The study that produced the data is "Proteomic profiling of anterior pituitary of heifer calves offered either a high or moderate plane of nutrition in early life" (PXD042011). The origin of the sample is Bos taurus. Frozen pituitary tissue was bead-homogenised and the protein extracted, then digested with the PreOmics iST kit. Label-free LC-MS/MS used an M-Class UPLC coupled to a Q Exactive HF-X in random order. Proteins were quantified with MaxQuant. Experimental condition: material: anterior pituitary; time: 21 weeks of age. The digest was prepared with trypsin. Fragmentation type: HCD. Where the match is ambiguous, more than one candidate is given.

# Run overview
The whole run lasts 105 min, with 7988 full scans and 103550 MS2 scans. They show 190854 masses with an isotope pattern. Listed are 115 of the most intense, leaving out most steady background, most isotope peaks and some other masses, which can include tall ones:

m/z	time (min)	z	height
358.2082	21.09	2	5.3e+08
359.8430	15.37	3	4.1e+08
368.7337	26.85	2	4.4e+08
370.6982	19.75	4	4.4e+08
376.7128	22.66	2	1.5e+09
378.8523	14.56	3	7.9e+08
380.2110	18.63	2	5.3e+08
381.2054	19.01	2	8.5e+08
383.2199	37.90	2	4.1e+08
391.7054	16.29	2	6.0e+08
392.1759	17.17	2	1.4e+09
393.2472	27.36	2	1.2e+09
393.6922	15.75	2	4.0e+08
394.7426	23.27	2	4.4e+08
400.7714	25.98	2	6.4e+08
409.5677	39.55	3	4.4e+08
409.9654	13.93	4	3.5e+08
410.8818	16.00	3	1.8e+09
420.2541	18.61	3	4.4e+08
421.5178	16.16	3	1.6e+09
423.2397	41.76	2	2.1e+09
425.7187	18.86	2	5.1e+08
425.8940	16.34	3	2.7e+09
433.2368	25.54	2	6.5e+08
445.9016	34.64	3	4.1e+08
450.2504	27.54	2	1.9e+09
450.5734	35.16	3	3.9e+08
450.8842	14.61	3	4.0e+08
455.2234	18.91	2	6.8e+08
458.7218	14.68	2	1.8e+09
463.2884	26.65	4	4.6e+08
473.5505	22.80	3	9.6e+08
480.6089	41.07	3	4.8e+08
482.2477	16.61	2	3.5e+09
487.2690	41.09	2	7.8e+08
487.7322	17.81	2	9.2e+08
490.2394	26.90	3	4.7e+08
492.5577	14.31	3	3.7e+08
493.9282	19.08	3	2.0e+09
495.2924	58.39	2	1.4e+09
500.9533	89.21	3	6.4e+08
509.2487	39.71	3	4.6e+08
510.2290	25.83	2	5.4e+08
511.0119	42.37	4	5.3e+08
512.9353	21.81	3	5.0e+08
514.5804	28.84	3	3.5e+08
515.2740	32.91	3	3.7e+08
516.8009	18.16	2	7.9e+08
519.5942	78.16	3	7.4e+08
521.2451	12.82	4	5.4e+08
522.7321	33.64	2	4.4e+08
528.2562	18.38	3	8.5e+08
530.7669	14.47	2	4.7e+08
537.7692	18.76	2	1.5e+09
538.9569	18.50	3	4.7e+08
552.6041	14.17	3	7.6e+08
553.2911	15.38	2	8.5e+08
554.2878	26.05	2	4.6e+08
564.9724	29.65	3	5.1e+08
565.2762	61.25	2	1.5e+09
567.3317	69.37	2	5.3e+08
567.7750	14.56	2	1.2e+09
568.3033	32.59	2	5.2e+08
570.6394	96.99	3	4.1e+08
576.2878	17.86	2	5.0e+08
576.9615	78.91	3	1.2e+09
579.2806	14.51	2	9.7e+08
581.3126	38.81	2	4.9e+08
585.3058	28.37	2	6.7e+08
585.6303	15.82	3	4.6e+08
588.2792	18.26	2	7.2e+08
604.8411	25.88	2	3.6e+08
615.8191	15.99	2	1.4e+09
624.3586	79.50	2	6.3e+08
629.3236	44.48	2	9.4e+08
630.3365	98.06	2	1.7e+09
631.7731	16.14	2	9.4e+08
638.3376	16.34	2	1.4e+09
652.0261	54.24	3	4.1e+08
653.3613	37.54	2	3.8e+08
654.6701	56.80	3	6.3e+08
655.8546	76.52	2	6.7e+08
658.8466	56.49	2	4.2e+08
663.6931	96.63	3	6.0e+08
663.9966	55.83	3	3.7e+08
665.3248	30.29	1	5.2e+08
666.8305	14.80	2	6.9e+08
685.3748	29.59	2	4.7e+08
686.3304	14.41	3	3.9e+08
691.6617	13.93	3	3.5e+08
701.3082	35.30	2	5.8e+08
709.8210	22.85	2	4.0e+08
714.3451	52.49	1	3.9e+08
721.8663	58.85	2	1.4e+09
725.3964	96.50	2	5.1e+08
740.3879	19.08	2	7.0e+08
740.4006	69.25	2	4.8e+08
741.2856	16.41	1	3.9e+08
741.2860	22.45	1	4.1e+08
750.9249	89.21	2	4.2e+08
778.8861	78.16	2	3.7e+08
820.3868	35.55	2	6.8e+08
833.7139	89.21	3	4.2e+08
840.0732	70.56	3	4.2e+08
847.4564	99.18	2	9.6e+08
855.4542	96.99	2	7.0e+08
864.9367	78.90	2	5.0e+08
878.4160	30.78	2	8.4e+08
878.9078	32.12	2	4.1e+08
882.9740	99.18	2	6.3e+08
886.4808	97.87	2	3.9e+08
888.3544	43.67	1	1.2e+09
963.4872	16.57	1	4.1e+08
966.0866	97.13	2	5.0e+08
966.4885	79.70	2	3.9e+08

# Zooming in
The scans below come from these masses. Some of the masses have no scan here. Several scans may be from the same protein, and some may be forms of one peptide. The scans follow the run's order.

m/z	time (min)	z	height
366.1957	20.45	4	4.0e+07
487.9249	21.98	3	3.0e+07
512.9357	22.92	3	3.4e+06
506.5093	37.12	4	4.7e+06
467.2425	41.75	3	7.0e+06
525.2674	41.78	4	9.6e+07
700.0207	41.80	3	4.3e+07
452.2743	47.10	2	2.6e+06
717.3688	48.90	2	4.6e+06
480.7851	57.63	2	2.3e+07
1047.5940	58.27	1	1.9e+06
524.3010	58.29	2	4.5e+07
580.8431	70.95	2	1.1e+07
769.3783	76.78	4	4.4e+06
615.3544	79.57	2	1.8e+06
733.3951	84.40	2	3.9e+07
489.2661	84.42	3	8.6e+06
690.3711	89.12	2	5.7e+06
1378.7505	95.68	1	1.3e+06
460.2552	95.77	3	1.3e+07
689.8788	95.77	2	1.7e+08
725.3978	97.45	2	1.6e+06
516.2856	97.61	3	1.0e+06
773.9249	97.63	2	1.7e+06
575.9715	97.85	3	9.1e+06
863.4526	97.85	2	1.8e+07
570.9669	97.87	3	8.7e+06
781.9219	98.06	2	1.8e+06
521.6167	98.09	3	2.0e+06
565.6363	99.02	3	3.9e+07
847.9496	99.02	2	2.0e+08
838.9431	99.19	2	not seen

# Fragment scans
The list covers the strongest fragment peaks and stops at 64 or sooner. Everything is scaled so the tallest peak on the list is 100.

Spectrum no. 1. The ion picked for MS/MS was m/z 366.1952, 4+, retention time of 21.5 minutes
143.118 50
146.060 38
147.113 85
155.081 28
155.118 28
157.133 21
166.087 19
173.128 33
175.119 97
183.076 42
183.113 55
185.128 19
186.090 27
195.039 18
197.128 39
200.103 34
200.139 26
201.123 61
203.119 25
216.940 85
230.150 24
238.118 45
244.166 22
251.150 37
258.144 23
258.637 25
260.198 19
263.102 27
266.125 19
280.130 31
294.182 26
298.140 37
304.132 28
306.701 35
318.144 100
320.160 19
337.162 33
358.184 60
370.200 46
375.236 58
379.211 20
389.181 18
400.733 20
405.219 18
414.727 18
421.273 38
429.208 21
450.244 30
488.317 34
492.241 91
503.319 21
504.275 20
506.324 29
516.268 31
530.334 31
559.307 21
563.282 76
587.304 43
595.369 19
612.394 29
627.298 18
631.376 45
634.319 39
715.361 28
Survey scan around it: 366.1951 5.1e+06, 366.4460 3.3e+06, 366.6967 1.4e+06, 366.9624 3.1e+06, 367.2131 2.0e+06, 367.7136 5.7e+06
Best hit: AQHLHQLAAD[Dehydrated]TFK - low, 45% or AQHLHQLAADT[Dehydrated]FK - low, 45%
Too few site-determining ions to place the modification firmly.
Peak annotations, taking the likeliest candidate: {"y4": 492.24, "y1": 147.11, "y5": 563.28, "b6^2": 358.18, "b5": 587.30, "b2-17": 183.08, "y6": 634.32, "b2": 200.10, "b3": 337.16, "int(QHLH)": 516.27, "b4": 450.24, "b6": 715.36, "y2": 294.18, "a5": 559.31, "int(QHL)": 379.21, "b7^2": 414.73}

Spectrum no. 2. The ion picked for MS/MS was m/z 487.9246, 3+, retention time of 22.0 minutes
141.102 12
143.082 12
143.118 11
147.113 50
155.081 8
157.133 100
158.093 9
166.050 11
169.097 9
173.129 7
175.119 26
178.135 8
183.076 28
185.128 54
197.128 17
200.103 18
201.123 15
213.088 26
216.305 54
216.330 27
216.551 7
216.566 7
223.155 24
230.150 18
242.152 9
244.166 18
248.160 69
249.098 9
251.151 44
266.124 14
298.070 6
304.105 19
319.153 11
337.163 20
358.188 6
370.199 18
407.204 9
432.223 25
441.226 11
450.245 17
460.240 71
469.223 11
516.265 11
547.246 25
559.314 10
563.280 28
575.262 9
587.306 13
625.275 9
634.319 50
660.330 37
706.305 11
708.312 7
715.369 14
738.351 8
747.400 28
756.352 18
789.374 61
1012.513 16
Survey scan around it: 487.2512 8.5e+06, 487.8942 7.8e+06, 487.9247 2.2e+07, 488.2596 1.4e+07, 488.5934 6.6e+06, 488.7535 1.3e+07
Best hit: AQHLHQLAAD[Dehydrated]TFK - low, 45% or AQHLHQLAADT[Dehydrated]FK - low, 45%
Too few site-determining ions to place the modification firmly.
Peak annotations, taking the likeliest candidate: {"y1": 147.11, "y6": 634.32, "y7": 747.40, "b2-17": 183.08, "y5": 563.28, "b3": 337.16, "b2": 200.10, "b4": 450.25, "y9": 1012.51, "b6": 715.37, "b5": 587.31, "int(QHLH)": 516.27, "b3-18": 319.15, "a5": 559.31, "b6^2": 358.19}

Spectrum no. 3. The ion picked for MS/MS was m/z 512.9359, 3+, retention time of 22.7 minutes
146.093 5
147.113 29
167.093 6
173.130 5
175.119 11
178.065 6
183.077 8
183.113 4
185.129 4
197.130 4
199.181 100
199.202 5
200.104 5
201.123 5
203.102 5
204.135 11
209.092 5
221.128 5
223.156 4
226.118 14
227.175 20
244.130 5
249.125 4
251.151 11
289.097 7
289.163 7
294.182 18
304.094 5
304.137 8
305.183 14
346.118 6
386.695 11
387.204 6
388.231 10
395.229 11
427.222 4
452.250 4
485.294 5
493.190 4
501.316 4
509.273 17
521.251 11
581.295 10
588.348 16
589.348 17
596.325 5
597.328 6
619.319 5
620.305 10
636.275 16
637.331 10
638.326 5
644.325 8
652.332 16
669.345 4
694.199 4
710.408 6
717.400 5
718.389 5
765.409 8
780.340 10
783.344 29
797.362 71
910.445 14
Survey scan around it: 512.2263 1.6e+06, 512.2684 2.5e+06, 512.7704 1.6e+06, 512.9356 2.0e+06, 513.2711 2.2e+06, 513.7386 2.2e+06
Best hit: AQHLH[Carbamidomethyl]QLAADTFK - low, 40% or AQH[Carbamidomethyl]LHQLAADTFK - very low, 35%
Too few site-determining ions to place the modification firmly.
Peak annotations, taking the likeliest candidate: {"y1": 147.11, "y2": 294.18, "y6": 652.33, "y3": 395.23, "b6^2": 386.70, "y5": 581.30, "y7": 765.41, "b2-17": 183.08, "b5": 644.33, "b2": 200.10, "y11^2": 669.35}

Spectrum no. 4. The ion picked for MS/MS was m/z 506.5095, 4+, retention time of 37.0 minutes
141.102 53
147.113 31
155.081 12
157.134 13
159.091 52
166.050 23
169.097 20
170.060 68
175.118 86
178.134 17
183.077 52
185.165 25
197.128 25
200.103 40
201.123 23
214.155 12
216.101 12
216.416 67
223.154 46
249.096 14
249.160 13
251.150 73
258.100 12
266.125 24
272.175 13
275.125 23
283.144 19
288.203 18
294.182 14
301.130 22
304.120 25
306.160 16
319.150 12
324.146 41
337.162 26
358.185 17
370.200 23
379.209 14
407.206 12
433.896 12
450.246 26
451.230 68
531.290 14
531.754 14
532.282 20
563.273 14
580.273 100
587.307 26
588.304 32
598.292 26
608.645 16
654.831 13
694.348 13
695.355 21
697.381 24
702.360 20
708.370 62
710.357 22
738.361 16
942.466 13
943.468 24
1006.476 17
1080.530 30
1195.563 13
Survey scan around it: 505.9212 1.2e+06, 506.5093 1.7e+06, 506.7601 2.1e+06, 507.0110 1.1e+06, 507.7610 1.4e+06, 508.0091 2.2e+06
Best hit: AQHLHQLAAD[Dehydrated]TFKEFER - low, 45% or AQHLHQLAADT[Dehydrated]FKEFER - low, 45%
Too few site-determining ions to place the modification firmly.
Peak annotations, taking the likeliest candidate: {"y4": 580.27, "y1": 175.12, "y3": 451.23, "y5": 708.37, "b2-17": 183.08, "b2": 200.10, "b4": 450.25, "b3": 337.16, "y10^2": 598.29, "b5": 587.31, "b6^2": 358.19, "y15^3": 608.65, "int(QHL)": 379.21, "y11^2": 654.83, "y10": 1195.56, "b3-18": 319.15}

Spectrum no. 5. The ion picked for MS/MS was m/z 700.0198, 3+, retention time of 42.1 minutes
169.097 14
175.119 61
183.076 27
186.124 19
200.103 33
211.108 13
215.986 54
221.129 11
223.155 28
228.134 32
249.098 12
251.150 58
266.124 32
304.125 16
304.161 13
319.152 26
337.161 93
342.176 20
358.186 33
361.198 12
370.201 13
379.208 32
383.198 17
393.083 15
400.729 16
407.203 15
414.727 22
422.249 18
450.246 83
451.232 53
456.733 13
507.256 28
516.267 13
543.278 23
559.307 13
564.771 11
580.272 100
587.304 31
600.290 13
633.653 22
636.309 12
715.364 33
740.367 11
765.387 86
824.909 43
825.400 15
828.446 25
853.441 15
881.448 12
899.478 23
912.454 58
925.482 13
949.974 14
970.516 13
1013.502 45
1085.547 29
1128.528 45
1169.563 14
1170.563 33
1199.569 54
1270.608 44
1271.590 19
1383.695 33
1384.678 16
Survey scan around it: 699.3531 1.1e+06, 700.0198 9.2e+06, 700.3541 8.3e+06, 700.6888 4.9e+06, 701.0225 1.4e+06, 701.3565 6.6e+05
Best hit: AQHLHQLAADTFK[Carbamidomethyl]EFER - medium, 75%
Peak annotations: {"y4": 580.27, "b3": 337.16, "y5": 765.39, "b4": 450.25, "y1": 175.12, "int(HL)": 251.15, "y6": 912.45, "y9": 1199.57, "y3": 451.23, "y7": 1013.50, "y8": 1128.53, "y10": 1270.61, "y13^2": 824.91, "b6": 715.36, "b2": 200.10, "b6^2": 358.19, "y11": 1383.70, "int(QHL)": 379.21, "int(QH)": 266.12, "b5": 587.30, "b10": 1085.55, "y7^2": 507.26, "int(HL-28)": 223.16, "b2-17": 183.08, "b3-18": 319.15, "b7": 828.45, "b10^2": 543.28, "b8": 899.48, "y15^3": 633.65, "b7^2": 414.73, "a4": 422.25, "y5^2": 383.20, "y15^2": 949.97, "b11-17": 1169.56, "y9^2": 600.29, "b9": 970.52, "y2": 304.16, "y6^2": 456.73, "a5": 559.31, "int(QHLH)": 516.27, "y14^2": 881.45, "y8^2": 564.77}

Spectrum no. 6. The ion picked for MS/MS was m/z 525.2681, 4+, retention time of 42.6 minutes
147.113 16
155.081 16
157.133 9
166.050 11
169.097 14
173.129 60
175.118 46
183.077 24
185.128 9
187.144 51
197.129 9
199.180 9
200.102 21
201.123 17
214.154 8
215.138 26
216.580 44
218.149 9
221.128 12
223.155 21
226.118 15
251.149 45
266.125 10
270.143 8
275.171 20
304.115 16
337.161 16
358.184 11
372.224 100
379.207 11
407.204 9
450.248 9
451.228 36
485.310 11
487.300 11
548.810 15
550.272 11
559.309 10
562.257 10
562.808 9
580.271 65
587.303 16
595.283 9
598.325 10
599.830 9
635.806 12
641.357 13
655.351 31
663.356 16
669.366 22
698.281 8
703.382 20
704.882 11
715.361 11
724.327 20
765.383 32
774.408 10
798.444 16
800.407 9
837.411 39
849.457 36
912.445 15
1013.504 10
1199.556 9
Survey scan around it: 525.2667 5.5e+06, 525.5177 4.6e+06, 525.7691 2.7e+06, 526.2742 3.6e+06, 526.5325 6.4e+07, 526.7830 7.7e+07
Best hit: AQHLHQLAADTFK[Carbamidomethyl]EFER - medium, 75%
Peak annotations: {"y4": 580.27, "y1": 175.12, "y3": 451.23, "y5": 765.38, "b2-17": 183.08, "b2": 200.10, "b5": 587.30, "b3": 337.16, "y3^2": 226.12, "y6": 912.45, "y10^2": 635.81, "int(QHL)": 379.21, "b6^2": 358.18, "b6": 715.36, "y13^3": 550.27, "y7": 1013.50, "y4-18": 562.26, "a5": 559.31, "b4": 450.25, "y9": 1199.56}

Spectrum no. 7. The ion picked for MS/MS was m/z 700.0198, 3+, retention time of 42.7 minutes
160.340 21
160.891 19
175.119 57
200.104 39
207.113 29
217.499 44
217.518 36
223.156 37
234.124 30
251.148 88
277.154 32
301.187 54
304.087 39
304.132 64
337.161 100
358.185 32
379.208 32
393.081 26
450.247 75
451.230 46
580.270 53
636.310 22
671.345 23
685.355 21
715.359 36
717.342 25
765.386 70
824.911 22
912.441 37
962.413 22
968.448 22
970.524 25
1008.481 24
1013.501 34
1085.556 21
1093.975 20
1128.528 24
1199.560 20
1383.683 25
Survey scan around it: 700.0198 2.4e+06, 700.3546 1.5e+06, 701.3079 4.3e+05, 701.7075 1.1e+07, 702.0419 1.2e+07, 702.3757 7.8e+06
Best hit: AQHLHQLAADTFK[Carbamidomethyl]EFER - medium, 75%
Peak annotations: {"b3": 337.16, "int(HL)": 251.15, "b4": 450.25, "y5": 765.39, "y1": 175.12, "y4": 580.27, "y3": 451.23, "b2": 200.10, "int(HL-28)": 223.16, "y6": 912.44, "b6": 715.36, "y7": 1013.50, "b6^2": 358.19, "int(QHL)": 379.21, "y11": 1383.68, "b9": 970.52, "y8": 1128.53, "y13^2": 824.91, "b10": 1085.56, "y9": 1199.56}

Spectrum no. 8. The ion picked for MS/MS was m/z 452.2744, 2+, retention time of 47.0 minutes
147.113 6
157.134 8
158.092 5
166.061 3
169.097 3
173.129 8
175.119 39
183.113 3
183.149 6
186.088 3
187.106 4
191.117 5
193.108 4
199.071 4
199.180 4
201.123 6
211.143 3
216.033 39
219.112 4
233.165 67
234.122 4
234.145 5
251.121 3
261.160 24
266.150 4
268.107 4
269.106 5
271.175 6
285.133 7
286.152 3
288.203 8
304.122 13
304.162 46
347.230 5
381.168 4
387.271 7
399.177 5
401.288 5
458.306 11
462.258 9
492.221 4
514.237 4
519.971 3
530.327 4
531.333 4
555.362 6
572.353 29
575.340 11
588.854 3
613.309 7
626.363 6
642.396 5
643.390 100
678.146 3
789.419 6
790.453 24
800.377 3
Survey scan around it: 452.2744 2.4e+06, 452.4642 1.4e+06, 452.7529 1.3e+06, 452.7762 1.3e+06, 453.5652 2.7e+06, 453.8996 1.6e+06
Best hit: LFANAVLR - high, 99%
Peak annotations: {"y6": 643.39, "a2": 233.17, "y1": 175.12, "y5": 572.35, "y7": 790.45, "b2": 261.16, "y4": 458.31, "y2": 288.20, "y3": 387.27, "y6-17": 626.36, "y2-17": 271.18, "int(FA-28)": 191.12, "y1-17": 158.09, "int(FA)": 219.11, "int(AN)": 186.09}

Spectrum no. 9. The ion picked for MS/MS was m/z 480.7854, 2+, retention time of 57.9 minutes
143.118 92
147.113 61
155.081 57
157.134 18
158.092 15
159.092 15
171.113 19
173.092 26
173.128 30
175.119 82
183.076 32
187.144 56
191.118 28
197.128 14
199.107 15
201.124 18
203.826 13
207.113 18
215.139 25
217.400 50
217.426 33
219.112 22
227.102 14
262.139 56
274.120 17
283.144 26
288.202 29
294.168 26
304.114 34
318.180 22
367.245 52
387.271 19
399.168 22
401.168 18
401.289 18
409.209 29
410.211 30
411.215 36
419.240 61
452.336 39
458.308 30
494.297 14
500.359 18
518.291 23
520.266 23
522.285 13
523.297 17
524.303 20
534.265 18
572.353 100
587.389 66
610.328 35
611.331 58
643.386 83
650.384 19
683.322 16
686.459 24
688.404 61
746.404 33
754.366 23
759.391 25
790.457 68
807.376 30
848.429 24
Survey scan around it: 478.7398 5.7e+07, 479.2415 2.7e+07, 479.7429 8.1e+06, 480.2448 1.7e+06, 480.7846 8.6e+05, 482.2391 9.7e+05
Relative to scan 8, the neutral mass is about 57.02 Da heavier. Recurring here: that scan's y1, y2, y3, y4, y5, y6 and y7. Shifted by that mass: that scan's b2 to 318.18 (b3 here).
Best hit: GLFANAVLR - high, 99%
Peak annotations: {"y5": 572.35, "a2": 143.12, "y6": 643.39, "y1": 175.12, "y7": 790.46, "y4": 458.31, "y2": 288.20, "b3": 318.18, "y3": 387.27, "b2": 171.11, "y1-17": 158.09}

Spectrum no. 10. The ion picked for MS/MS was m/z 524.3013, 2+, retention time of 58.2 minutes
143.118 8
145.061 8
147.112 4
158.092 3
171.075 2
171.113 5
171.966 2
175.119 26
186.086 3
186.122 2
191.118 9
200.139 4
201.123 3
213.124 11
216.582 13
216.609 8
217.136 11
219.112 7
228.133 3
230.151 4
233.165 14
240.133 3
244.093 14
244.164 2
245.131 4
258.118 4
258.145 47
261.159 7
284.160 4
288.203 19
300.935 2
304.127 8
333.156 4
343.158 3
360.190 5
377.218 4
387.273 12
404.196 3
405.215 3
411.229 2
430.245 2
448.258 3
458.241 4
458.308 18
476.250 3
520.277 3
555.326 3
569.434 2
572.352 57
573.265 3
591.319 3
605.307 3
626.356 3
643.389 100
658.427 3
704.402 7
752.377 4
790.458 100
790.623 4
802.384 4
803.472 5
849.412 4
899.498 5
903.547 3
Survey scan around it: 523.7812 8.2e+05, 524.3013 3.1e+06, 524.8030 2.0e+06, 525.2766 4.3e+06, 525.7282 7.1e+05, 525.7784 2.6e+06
Against scan 9, this peptide measures about 87.03 Da heavier. The peaks in common include that scan's y1, y2, y3, y4, y5, y6 and y7. Shifted by that mass: that scan's b2 to 258.15 (b3 here), b3 to 405.22 (b4 here).
Best hit: SGLFANAVLR - high, 99%
Peak annotations: {"y7": 790.46, "y6": 643.39, "y5": 572.35, "b3": 258.15, "y1": 175.12, "y2": 288.20, "y4": 458.31, "int(LF-28)": 233.17, "y3": 387.27, "int(FA-28)": 191.12, "int(GL-28)": 143.12, "b2": 145.06, "int(FA)": 219.11, "int(LF)": 261.16, "int(GL)": 171.11, "b5-18": 458.24, "a4": 377.22, "a3": 230.15, "int(FAN)": 333.16, "int(FANA)": 404.20, "y5-17": 555.33, "y8": 903.55, "b3-18": 240.13, "b5": 476.25, "y1-17": 158.09, "y6-17": 626.36, "a5": 448.26, "b4": 405.22, "b6-17": 573.27, "int(AN)": 186.09}

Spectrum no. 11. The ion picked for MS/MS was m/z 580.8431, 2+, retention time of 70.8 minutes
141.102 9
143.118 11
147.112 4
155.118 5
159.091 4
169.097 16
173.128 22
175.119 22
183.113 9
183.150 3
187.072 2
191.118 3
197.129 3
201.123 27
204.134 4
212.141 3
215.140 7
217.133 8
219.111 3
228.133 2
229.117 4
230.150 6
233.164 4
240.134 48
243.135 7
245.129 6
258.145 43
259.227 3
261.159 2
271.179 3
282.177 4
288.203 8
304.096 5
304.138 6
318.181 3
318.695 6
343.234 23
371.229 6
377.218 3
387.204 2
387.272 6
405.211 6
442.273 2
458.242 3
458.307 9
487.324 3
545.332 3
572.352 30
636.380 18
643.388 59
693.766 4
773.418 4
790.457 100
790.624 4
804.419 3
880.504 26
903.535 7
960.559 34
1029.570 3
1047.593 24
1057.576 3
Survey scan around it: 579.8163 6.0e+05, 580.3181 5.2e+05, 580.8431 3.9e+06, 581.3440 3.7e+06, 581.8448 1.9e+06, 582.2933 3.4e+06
Against scan 10, the neutral mass is about 113.08 Da heavier. Recurring here: scan 10's y1, y2, y3, y4, y5, y6, y7 and y8. Shifted by that mass: that scan's b2 to 258.15 (b3 here), b3 to 371.23 (b4 here).
Best hit: LSGLFANAVLR - high, 99%
Peak annotations: {"y7": 790.46, "y6": 643.39, "b3-18": 240.13, "b3": 258.15, "y9": 960.56, "y5": 572.35, "b2": 201.12, "y10": 1047.59, "a4": 343.23, "a2": 173.13, "y1": 175.12, "y4": 458.31, "b2-18": 183.11, "y2": 288.20, "y8": 903.54, "y3": 387.27, "a3": 230.15, "int(SGLF)": 405.21, "b4": 371.23, "int(LF-28)": 233.16, "int(FA)": 219.11, "int(GLF)": 318.18, "int(FA-28)": 191.12, "y2-17": 271.18, "int(LF)": 261.16}

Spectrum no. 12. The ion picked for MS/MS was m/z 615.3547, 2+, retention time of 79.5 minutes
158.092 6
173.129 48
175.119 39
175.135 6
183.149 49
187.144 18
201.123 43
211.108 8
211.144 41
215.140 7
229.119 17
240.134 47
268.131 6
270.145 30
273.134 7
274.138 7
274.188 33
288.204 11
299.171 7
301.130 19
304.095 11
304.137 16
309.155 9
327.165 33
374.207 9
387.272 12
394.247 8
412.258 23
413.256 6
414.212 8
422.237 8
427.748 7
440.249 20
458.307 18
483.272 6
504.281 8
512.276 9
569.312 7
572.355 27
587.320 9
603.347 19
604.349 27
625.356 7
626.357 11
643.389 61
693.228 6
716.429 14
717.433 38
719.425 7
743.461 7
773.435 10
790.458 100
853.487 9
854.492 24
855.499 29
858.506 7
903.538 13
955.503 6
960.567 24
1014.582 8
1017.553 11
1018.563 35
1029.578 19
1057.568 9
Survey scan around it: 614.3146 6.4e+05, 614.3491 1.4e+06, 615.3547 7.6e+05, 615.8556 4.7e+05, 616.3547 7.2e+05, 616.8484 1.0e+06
Compared with scan 11, the neutral mass is about 69.02 Da heavier. Recurring here: that scan's y2, y3, y4, y5, y6, y7, y8 and y9. Moved by the same mass: scan 11's b2 to 270.15 (b3 here), b3 to 327.17 (b4 here), b4 to 440.25 (b5 here).
Best hit: SLS[Dehydrated]GLFANAVLR - fairly high, 90%
Peak annotations: {"y7": 790.46, "y6": 643.39, "a2": 173.13, "int(LS[Dehydrated]G)": 240.13, "b2": 201.12, "y1": 175.12, "b4": 327.17, "b3": 270.15, "y5": 572.36, "y9": 960.57, "a5": 412.26, "b5": 440.25, "y10": 1029.58, "y4": 458.31, "y8": 903.54, "y3": 387.27, "y6-17": 626.36, "y2": 288.20, "y7-17": 773.44, "b4-18": 309.16, "b6": 587.32, "b5-18": 422.24, "a4": 299.17, "b6-18": 569.31, "y1-17": 158.09}

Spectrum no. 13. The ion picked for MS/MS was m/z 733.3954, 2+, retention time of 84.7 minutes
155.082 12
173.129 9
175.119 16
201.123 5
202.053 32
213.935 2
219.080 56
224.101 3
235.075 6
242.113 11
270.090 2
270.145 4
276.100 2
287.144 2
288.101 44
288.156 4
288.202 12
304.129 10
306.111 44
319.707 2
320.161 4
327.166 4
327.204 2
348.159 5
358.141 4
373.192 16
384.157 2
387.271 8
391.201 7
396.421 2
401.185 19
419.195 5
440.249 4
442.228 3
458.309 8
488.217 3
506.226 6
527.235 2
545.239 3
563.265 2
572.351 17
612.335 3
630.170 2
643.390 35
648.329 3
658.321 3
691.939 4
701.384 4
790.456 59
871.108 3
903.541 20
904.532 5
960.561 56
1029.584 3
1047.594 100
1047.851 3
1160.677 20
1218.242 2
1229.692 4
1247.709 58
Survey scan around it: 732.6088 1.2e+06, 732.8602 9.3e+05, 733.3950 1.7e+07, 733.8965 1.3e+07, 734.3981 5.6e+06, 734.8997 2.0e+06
Relative to scan 11, this peptide measures about 305.10 Da heavier. The peaks in common include scan 11's y3, y4, y5, y6, y7, y8, y9 and y10. Moved by the same mass: that scan's b2 to 506.23 (b5 here).
Best hit: AM[Oxidation]SLSGLFANAVLR - high, 99%
Peak annotations: {"y10": 1047.59, "y7": 790.46, "y12": 1247.71, "b2": 219.08, "y9": 960.56, "b3-18": 288.10, "b3": 306.11, "y6": 643.39, "y11": 1160.68, "y8": 903.54, "b4-18": 401.19, "y5": 572.35, "y1": 175.12, "y2": 288.20, "b2-64": 155.08, "b3-64": 242.11, "int(SL-28)": 173.13, "y3": 387.27, "y4": 458.31, "a4": 391.20, "int(M[Oxidation]S)": 235.08, "b5": 506.23, "int(SL)": 201.12, "b4": 419.20, "int(M[Oxidation]SL)": 348.16, "int(SLS)": 288.16, "y12-18": 1229.69, "int(SLS-18)": 270.15, "y10-18": 1029.58, "b5-18": 488.22, "b7-18": 658.32, "b5-64": 442.23, "b7-64": 612.34, "b6-18": 545.24}

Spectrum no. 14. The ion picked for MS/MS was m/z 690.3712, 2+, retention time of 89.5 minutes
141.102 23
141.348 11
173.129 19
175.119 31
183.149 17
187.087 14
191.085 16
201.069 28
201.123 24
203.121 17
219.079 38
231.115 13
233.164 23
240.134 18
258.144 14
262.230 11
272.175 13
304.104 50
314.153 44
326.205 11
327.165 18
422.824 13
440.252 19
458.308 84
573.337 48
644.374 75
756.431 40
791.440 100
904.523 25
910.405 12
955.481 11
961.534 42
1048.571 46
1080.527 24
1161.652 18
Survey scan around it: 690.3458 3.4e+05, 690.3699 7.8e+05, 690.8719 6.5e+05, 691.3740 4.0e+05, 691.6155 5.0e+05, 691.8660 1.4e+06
Compared with scan 8, this peptide measures about 476.19 Da heavier. The peaks in common include scan 8's y1 and y4. Shifted by that mass: that scan's y5 to 1048.57 (y10 here).
Best hit: MSLSGLFAN[Deamidated]AVLR - high, 99%
Peak annotations: {"y7": 791.44, "y4": 458.31, "y6": 644.37, "y5": 573.34, "y10": 1048.57, "b3-18": 314.15, "y9": 961.53, "b2": 219.08, "y1": 175.12, "b2-18": 201.07, "y8": 904.52, "int(SL)": 201.12, "int(SL-28)": 173.13, "y11": 1161.65, "int(LSG-18)": 240.13, "a2": 191.09, "int(LSG)": 258.14}

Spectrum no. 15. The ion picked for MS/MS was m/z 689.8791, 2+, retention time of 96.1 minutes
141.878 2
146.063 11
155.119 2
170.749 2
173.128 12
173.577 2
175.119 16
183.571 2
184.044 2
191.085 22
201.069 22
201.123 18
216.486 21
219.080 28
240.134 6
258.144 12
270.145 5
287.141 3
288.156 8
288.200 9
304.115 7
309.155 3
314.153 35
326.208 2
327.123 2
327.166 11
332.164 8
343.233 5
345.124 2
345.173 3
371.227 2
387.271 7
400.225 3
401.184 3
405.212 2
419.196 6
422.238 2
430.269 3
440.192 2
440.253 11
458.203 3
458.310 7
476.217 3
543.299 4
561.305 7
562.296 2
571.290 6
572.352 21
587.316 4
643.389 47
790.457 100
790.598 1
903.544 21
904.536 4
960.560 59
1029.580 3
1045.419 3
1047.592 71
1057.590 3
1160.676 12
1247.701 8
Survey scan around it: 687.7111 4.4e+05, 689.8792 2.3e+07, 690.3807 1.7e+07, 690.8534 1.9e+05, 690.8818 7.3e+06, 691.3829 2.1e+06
Compared with scan 14, this peptide measures about 0.98 Da lighter. The peaks in common include scan 14's b2, y1 and y4. Shifted by that mass: that scan's y5 to 572.35, y6 to 643.39, y7 to 790.46, y8 to 903.54, y9 to 960.56.
Best hit: MSLSGLFANAVLR - high, 99%
Peak annotations: {"y7": 790.46, "y10": 1047.59, "y9": 960.56, "y6": 643.39, "b3-18": 314.15, "b2": 219.08, "a2": 191.09, "b2-18": 201.07, "y5": 572.35, "y8": 903.54, "int(SL)": 201.12, "y1": 175.12, "int(LSG)": 258.14, "y11": 1160.68, "int(SL-28)": 173.13, "y2": 288.20, "y12": 1247.70, "int(SLS)": 288.16, "b3": 332.16, "y4": 458.31, "y3": 387.27, "int(LSG-18)": 240.13, "b6-18": 571.29, "b4": 419.20, "int(SLS-18)": 270.15, "y10-18": 1029.58, "b5-18": 458.20, "b4-18": 401.18, "b5": 476.22, "int(SGLF)": 405.21, "int(LSGL)": 371.23}

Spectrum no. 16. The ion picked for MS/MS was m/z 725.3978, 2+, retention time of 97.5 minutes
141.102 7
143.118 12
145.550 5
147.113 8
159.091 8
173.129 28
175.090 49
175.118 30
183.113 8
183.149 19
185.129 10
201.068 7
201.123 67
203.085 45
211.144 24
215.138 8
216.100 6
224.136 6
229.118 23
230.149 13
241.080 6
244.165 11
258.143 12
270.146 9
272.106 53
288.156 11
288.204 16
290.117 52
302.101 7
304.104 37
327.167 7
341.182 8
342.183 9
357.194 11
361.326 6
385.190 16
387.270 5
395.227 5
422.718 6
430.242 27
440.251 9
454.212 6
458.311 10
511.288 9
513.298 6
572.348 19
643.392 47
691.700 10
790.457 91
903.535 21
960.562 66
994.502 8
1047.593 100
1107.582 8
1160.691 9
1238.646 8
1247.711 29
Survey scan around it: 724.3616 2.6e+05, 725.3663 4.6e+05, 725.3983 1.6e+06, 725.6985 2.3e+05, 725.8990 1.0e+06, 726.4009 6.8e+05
Compared with scan 13, this peptide measures about 16.00 Da lighter. The peaks in common include scan 13's y5, y6, y7, y8, y9, y10, y11 and y12. Shifted by that mass: scan 13's b2 to 203.09, b3 to 290.12.
Best hit: AMSLSGLFANAVLR - high, 99%
Peak annotations: {"y10": 1047.59, "y7": 790.46, "int(SL)": 201.12, "y9": 960.56, "b3-18": 272.11, "b3": 290.12, "a2": 175.09, "y6": 643.39, "b2": 203.09, "y1": 175.12, "y12": 1247.71, "int(SL-28)": 173.13, "y8": 903.54, "y5": 572.35, "y2": 288.20, "b4-18": 385.19, "int(LSG)": 258.14, "int(SLS)": 288.16, "y4": 458.31, "y11": 1160.69, "int(SLS-18)": 270.15, "int(SL-18)": 183.11, "y3": 387.27}

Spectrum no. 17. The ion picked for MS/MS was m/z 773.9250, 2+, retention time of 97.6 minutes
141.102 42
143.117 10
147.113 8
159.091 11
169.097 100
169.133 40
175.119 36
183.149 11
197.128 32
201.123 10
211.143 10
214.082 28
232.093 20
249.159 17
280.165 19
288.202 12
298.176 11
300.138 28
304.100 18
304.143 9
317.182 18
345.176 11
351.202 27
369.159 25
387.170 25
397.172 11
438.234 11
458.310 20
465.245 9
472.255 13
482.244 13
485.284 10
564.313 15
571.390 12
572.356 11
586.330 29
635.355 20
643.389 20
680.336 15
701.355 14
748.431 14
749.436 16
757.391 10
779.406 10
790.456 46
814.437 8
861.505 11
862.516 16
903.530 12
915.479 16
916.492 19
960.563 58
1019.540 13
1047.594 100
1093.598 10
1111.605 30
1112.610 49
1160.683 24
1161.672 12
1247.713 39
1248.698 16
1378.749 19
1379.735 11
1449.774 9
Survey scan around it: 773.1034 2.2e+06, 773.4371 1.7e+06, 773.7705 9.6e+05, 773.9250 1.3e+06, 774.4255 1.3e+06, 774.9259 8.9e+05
Compared with scan 16, the neutral mass is about 97.05 Da heavier. Shared peaks include that scan's y4, y5, y6, y7, y9, y10, y11 and y12. Shifted by that mass: scan 16's b2 to 300.14 (b3 here), b3 to 387.17 (b4 here).
Best hit: PAMSLSGLFANAVLR - high, 99%
Peak annotations: {"y10": 1047.59, "b2": 169.10, "y9": 960.56, "y7": 790.46, "a2": 141.10, "y12": 1247.71, "y1": 175.12, "b3": 300.14, "b4": 387.17, "b4-18": 369.16, "y11": 1160.68, "y4": 458.31, "y6": 643.39, "y13": 1378.75, "b5-18": 482.24, "y2": 288.20, "y5": 572.36, "int(SLSG)": 345.18, "b8": 757.39, "int(SL)": 201.12}

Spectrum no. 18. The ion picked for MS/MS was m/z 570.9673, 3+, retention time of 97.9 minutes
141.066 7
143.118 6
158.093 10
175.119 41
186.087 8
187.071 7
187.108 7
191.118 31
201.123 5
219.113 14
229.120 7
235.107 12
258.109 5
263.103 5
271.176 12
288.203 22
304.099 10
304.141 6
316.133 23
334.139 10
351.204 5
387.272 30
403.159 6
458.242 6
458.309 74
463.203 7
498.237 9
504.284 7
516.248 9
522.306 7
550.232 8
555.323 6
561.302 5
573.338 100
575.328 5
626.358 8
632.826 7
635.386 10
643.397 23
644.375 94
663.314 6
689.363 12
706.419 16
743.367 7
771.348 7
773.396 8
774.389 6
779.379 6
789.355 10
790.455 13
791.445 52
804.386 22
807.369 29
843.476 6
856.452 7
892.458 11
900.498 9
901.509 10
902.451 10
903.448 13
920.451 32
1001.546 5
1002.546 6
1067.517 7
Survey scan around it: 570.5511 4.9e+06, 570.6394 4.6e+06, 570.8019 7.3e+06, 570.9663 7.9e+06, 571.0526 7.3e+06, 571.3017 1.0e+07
Compared with scan 13, this peptide measures about 245.10 Da heavier. Recurring here: scan 13's y1, y2, y3 and y4.
Best hit: FPAM[Oxidation]SLSGLFAN[Deamidated]AVLR - medium, 65% or FP[Oxidation]AMSLSGLFAN[Deamidated]AVLR - very low, 35%
Too few site-determining ions to place the modification firmly.
Peak annotations, taking the likeliest candidate: {"y5": 573.34, "y6": 644.38, "y4": 458.31, "y7": 791.45, "y1": 175.12, "b9": 920.45, "int(FA-28)": 191.12, "y3": 387.27, "b8": 807.37, "int(PAM[Oxidation])": 316.13, "y2": 288.20, "int(FA)": 219.11, "y2-17": 271.18, "y13-18^2": 689.36, "a9": 892.46, "int(FAN[Deamidated])": 334.14, "b9-18": 902.45, "b8-18": 789.36, "y1-17": 158.09, "int(PAM[Oxidation]SL)": 516.25, "y15-18^2": 773.40, "b5": 550.23, "int(AN[Deamidated])": 187.07, "b4": 463.20, "b10": 1067.52, "b9-64": 856.45, "b8-64": 743.37, "b6": 663.31, "a8": 779.38, "int(SL)": 201.12, "int(AN[Deamidated]A)": 258.11}

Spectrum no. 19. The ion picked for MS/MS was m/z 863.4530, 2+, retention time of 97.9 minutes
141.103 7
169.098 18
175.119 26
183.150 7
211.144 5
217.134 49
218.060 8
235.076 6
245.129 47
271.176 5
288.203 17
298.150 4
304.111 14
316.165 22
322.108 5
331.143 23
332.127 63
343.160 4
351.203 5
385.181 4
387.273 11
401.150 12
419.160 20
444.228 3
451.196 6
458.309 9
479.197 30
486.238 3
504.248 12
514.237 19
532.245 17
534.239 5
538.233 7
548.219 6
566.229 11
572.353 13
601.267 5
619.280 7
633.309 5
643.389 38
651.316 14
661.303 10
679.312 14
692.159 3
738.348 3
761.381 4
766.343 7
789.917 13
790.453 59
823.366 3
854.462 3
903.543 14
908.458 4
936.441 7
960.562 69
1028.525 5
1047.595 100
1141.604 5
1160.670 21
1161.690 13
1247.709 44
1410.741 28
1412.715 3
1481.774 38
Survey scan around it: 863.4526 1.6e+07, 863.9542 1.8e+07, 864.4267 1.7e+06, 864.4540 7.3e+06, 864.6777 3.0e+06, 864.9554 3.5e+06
Against scan 17, this peptide measures about 179.06 Da heavier. Shared peaks include scan 17's y4, y5, y6, y7, y9, y10, y11 and y12. Shifted by that mass: that scan's b3 to 479.20 (b4 here), b4 to 566.23 (b5 here), b8 to 936.44 (b9 here).
Best hit: FPAM[Dioxidation]SLSGLFANAVLR - fairly high, 90%
Peak annotations: {"y10": 1047.60, "y9": 960.56, "int(PAM[Dioxidation])": 332.13, "y7": 790.45, "a2": 217.13, "b2": 245.13, "y12": 1247.71, "y14": 1481.77, "y6": 643.39, "b4": 479.20, "y13": 1410.74, "y1": 175.12, "b3": 316.17, "y11": 1160.67, "int(PAM[Dioxidation]S)": 419.16, "int(PA)": 169.10, "y2": 288.20, "int(PAM[Dioxidation]SL)": 532.25, "a6": 651.32, "y8": 903.54, "b6": 679.31, "y15^2": 789.92, "y5": 572.35, "b5": 566.23, "y3": 387.27, "b6-18": 661.30, "y4": 458.31, "int(PA-28)": 141.10, "b7": 766.34, "b9": 936.44, "a5": 538.23, "int(PAM[Dioxidation]SLS)": 619.28, "int(AM[Dioxidation])": 235.08, "b5-18": 548.22, "y2-17": 271.18, "int(AM[Dioxidation]S)": 322.11, "a9": 908.46, "a7": 738.35, "b8": 823.37}

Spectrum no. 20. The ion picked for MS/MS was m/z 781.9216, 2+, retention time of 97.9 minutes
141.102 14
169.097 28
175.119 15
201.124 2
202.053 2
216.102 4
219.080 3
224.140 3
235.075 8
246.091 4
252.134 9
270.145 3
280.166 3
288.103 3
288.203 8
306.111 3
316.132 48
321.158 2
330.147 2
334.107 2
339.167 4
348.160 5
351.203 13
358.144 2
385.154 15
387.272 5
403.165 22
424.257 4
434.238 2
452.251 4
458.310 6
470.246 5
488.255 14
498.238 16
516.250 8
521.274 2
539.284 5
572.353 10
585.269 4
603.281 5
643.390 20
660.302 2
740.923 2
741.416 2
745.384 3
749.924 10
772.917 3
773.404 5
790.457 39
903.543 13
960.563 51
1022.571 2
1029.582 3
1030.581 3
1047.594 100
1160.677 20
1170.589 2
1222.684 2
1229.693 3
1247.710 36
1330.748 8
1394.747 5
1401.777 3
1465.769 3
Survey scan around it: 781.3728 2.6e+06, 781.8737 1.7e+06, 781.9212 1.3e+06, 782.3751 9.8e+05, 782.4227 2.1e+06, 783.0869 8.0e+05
Compared with scan 17, the neutral mass is about 15.99 Da heavier. Shared peaks include that scan's y4, y5, y6, y7, y9, y10, y11 and y12. Moved by the same mass: that scan's b3 to 316.13, b4 to 403.17, y13 to 1394.75.
Best hit: PAM[Oxidation]SLSGLFANAVLR - high, 99%
Peak annotations: {"y10": 1047.59, "y9": 960.56, "b3": 316.13, "y7": 790.46, "y12": 1247.71, "b2": 169.10, "b4": 403.17, "y6": 643.39, "y11": 1160.68, "b5-18": 498.24, "b4-18": 385.15, "y1": 175.12, "a5": 488.26, "a2": 141.10, "y8": 903.54, "y5": 572.35, "parent-64^2": 749.92, "b3-64": 252.13, "y2": 288.20, "int(M[Oxidation]S)": 235.08, "b5": 516.25, "y13-64": 1330.75, "y4": 458.31, "int(M[Oxidation]SL)": 348.16, "y13": 1394.75, "parent-17^2": 773.40, "y3": 387.27, "b6-64": 539.28, "b6": 603.28, "b5-64": 452.25, "b4-64": 339.17, "b6-18": 585.27, "int(AM[Oxidation]S)": 306.11, "y14-64": 1401.78, "y10-18+i": 1030.58, "int(AM[Oxidation]S-18)": 288.10, "parent-18^2": 772.92, "y10-18": 1029.58, "y12-18": 1229.69, "int(AM[Oxidation])": 219.08, "b7": 660.30, "int(M[Oxidation]SL-18)": 330.15, "int(SL)": 201.12}

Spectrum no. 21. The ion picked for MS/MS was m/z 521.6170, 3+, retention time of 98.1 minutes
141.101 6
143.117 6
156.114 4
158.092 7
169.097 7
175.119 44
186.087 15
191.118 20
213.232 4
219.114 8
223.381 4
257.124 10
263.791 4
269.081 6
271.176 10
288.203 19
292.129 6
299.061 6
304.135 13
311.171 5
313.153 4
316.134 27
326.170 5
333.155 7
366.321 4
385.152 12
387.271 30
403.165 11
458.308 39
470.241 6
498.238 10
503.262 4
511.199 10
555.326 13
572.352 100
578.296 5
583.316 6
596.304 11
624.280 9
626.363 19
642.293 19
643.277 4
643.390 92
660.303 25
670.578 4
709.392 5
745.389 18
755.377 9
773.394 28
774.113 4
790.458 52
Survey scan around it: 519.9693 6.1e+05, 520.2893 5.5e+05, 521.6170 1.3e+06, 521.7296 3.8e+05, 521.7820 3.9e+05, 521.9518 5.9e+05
Same neutral mass as scan 20, at another charge and at about the same time. Shared peaks include scan 20's b7, y1, y2, y3, y4, y5, y6 and y7.
Best hit: PAM[Oxidation]SLSGLFANAVLR - fairly high, 90% or P[Oxidation]AMSLSGLFANAVLR - very low, 10%
Too few site-determining ions to place the modification firmly.
Peak annotations, taking the likeliest candidate: {"y5": 572.35, "y6": 643.39, "y7": 790.46, "y1": 175.12, "y4": 458.31, "y3": 387.27, "b8": 773.39, "b3": 316.13, "b7": 660.30, "int(FA-28)": 191.12, "b7-18": 642.29, "y6-17": 626.36, "y2": 288.20, "a8": 745.39, "int(AN)": 186.09, "y5-17": 555.33, "b4-18": 385.15, "b4": 403.17, "b7-64": 596.30, "y2-17": 271.18, "int(ANA)": 257.12, "b5-18": 498.24, "b8-18": 755.38, "int(FA)": 219.11, "y1-17": 158.09, "int(FAN)": 333.16, "b2": 169.10, "a2": 141.10, "b8-64": 709.39}

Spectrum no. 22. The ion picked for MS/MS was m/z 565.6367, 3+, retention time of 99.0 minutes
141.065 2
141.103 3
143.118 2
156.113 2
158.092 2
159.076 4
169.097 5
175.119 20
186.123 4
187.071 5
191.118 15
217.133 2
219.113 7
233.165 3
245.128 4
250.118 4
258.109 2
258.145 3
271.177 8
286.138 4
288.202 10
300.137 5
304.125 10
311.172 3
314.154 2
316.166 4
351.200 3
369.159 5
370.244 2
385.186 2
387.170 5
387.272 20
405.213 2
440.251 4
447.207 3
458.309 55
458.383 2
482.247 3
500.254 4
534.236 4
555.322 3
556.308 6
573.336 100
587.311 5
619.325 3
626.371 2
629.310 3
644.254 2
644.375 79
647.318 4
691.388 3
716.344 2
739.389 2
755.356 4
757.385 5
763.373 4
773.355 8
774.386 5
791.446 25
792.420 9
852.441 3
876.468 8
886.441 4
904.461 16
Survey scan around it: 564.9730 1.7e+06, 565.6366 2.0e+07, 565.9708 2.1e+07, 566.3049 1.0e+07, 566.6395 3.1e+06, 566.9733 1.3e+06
Relative to scan 14, this peptide measures about 315.16 Da heavier. The peaks in common include scan 14's y1, y4, y5, y6 and y7. Shifted by that mass: scan 14's b2 to 534.24 (b5 here).
Best hit: FPAMSLSGLFAN[Deamidated]AVLR - high, 99%
Peak annotations: {"y5": 573.34, "y6": 644.38, "y4": 458.31, "y7": 791.45, "y1": 175.12, "y3": 387.27, "b9": 904.46, "int(FA-28)": 191.12, "y2": 288.20, "a9": 876.47, "y2-17": 271.18, "int(FA)": 219.11, "y5-17": 556.31, "int(PA)": 169.10, "int(AN[Deamidated])": 187.07, "int(PAMS)": 387.17, "int(PAM)": 300.14, "b5": 534.24, "int(AN[Deamidated]-28)": 159.08, "b6": 647.32, "b3": 316.17, "int(N[Deamidated]AV)": 286.14, "int(PAMSL)": 500.25, "b2": 245.13, "b6-18": 629.31, "a6": 619.33, "b4": 447.21, "int(PA-28)": 141.10, "int(LSG)": 258.15, "y3-17": 370.24, "int(AN[Deamidated]A)": 258.11, "y1-17": 158.09, "b7-18": 716.34, "int(SGLF)": 405.21, "a2": 217.13}

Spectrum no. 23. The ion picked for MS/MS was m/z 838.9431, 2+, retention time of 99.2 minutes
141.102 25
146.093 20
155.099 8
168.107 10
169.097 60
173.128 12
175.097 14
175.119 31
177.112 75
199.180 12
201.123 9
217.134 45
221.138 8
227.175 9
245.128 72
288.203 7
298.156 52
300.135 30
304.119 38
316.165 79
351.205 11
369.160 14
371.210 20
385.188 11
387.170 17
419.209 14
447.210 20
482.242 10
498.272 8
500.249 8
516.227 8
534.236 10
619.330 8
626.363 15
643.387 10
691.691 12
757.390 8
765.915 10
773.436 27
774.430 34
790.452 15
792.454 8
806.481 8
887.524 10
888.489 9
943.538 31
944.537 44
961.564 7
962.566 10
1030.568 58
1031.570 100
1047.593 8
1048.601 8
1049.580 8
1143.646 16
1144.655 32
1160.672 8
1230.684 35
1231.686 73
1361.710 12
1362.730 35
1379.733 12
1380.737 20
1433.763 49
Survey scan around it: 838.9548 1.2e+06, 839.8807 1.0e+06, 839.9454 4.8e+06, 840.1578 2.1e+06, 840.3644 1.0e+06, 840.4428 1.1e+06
Best hit: unknown

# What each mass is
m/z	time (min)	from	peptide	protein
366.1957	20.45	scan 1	AQHLHQLAAD[Dehydrated]TFK (site uncertain)	GH1
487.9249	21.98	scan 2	AQHLHQLAAD[Dehydrated]TFK (site uncertain)	GH1
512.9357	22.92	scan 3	AQHLH[Carbamidomethyl]QLAADTFK (only a guess)	GH1, if the peptide is right
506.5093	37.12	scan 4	AQHLHQLAAD[Dehydrated]TFKEFER (site uncertain)	GH1
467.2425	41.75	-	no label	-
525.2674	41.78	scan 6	AQHLHQLAADTFK[Carbamidomethyl]EFER (uncertain)	GH1, if the peptide is right
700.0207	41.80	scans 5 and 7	AQHLHQLAADTFK[Carbamidomethyl]EFER (uncertain)	GH1, if the peptide is right
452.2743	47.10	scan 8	LFANAVLR	GH1
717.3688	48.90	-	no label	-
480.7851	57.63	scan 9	GLFANAVLR	GH1
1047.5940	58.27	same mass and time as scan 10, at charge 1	SGLFANAVLR	GH1
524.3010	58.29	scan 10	SGLFANAVLR	GH1
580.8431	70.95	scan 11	LSGLFANAVLR	GH1
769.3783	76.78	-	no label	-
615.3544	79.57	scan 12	SLS[Dehydrated]GLFANAVLR	GH1
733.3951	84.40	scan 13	AM[Oxidation]SLSGLFANAVLR	GH1
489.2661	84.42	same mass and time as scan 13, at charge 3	AM[Oxidation]SLSGLFANAVLR	GH1
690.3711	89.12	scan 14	MSLSGLFAN[Deamidated]AVLR	GH1
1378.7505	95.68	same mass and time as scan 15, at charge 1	MSLSGLFANAVLR	GH1
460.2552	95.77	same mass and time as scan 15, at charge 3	MSLSGLFANAVLR	GH1
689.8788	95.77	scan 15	MSLSGLFANAVLR	GH1
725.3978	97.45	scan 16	AMSLSGLFANAVLR	GH1
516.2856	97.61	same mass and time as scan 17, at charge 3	PAMSLSGLFANAVLR	GH1
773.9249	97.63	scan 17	PAMSLSGLFANAVLR	GH1
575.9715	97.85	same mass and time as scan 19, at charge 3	FPAM[Dioxidation]SLSGLFANAVLR	GH1
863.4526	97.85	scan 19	FPAM[Dioxidation]SLSGLFANAVLR	GH1
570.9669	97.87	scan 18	FPAM[Oxidation]SLSGLFAN[Deamidated]AVLR (site uncertain)	GH1
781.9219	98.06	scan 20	PAM[Oxidation]SLSGLFANAVLR	GH1
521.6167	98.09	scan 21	PAM[Oxidation]SLSGLFANAVLR (site uncertain)	GH1
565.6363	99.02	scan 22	FPAMSLSGLFAN[Deamidated]AVLR	GH1
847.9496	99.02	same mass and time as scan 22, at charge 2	FPAMSLSGLFAN[Deamidated]AVLR	GH1
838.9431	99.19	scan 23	no label	-

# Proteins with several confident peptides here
- Scans 1, 2, 4, 8, 9, 10, 11, 12, 13, 14, 15, 16, 17, 18, 19, 20, 21 and 22: 11 peptides of Somatotropin (GH1, P01246). These scans cover residues 28-60 of its 217 residues. Scans 3, 5, 6 and 7 may belong here too.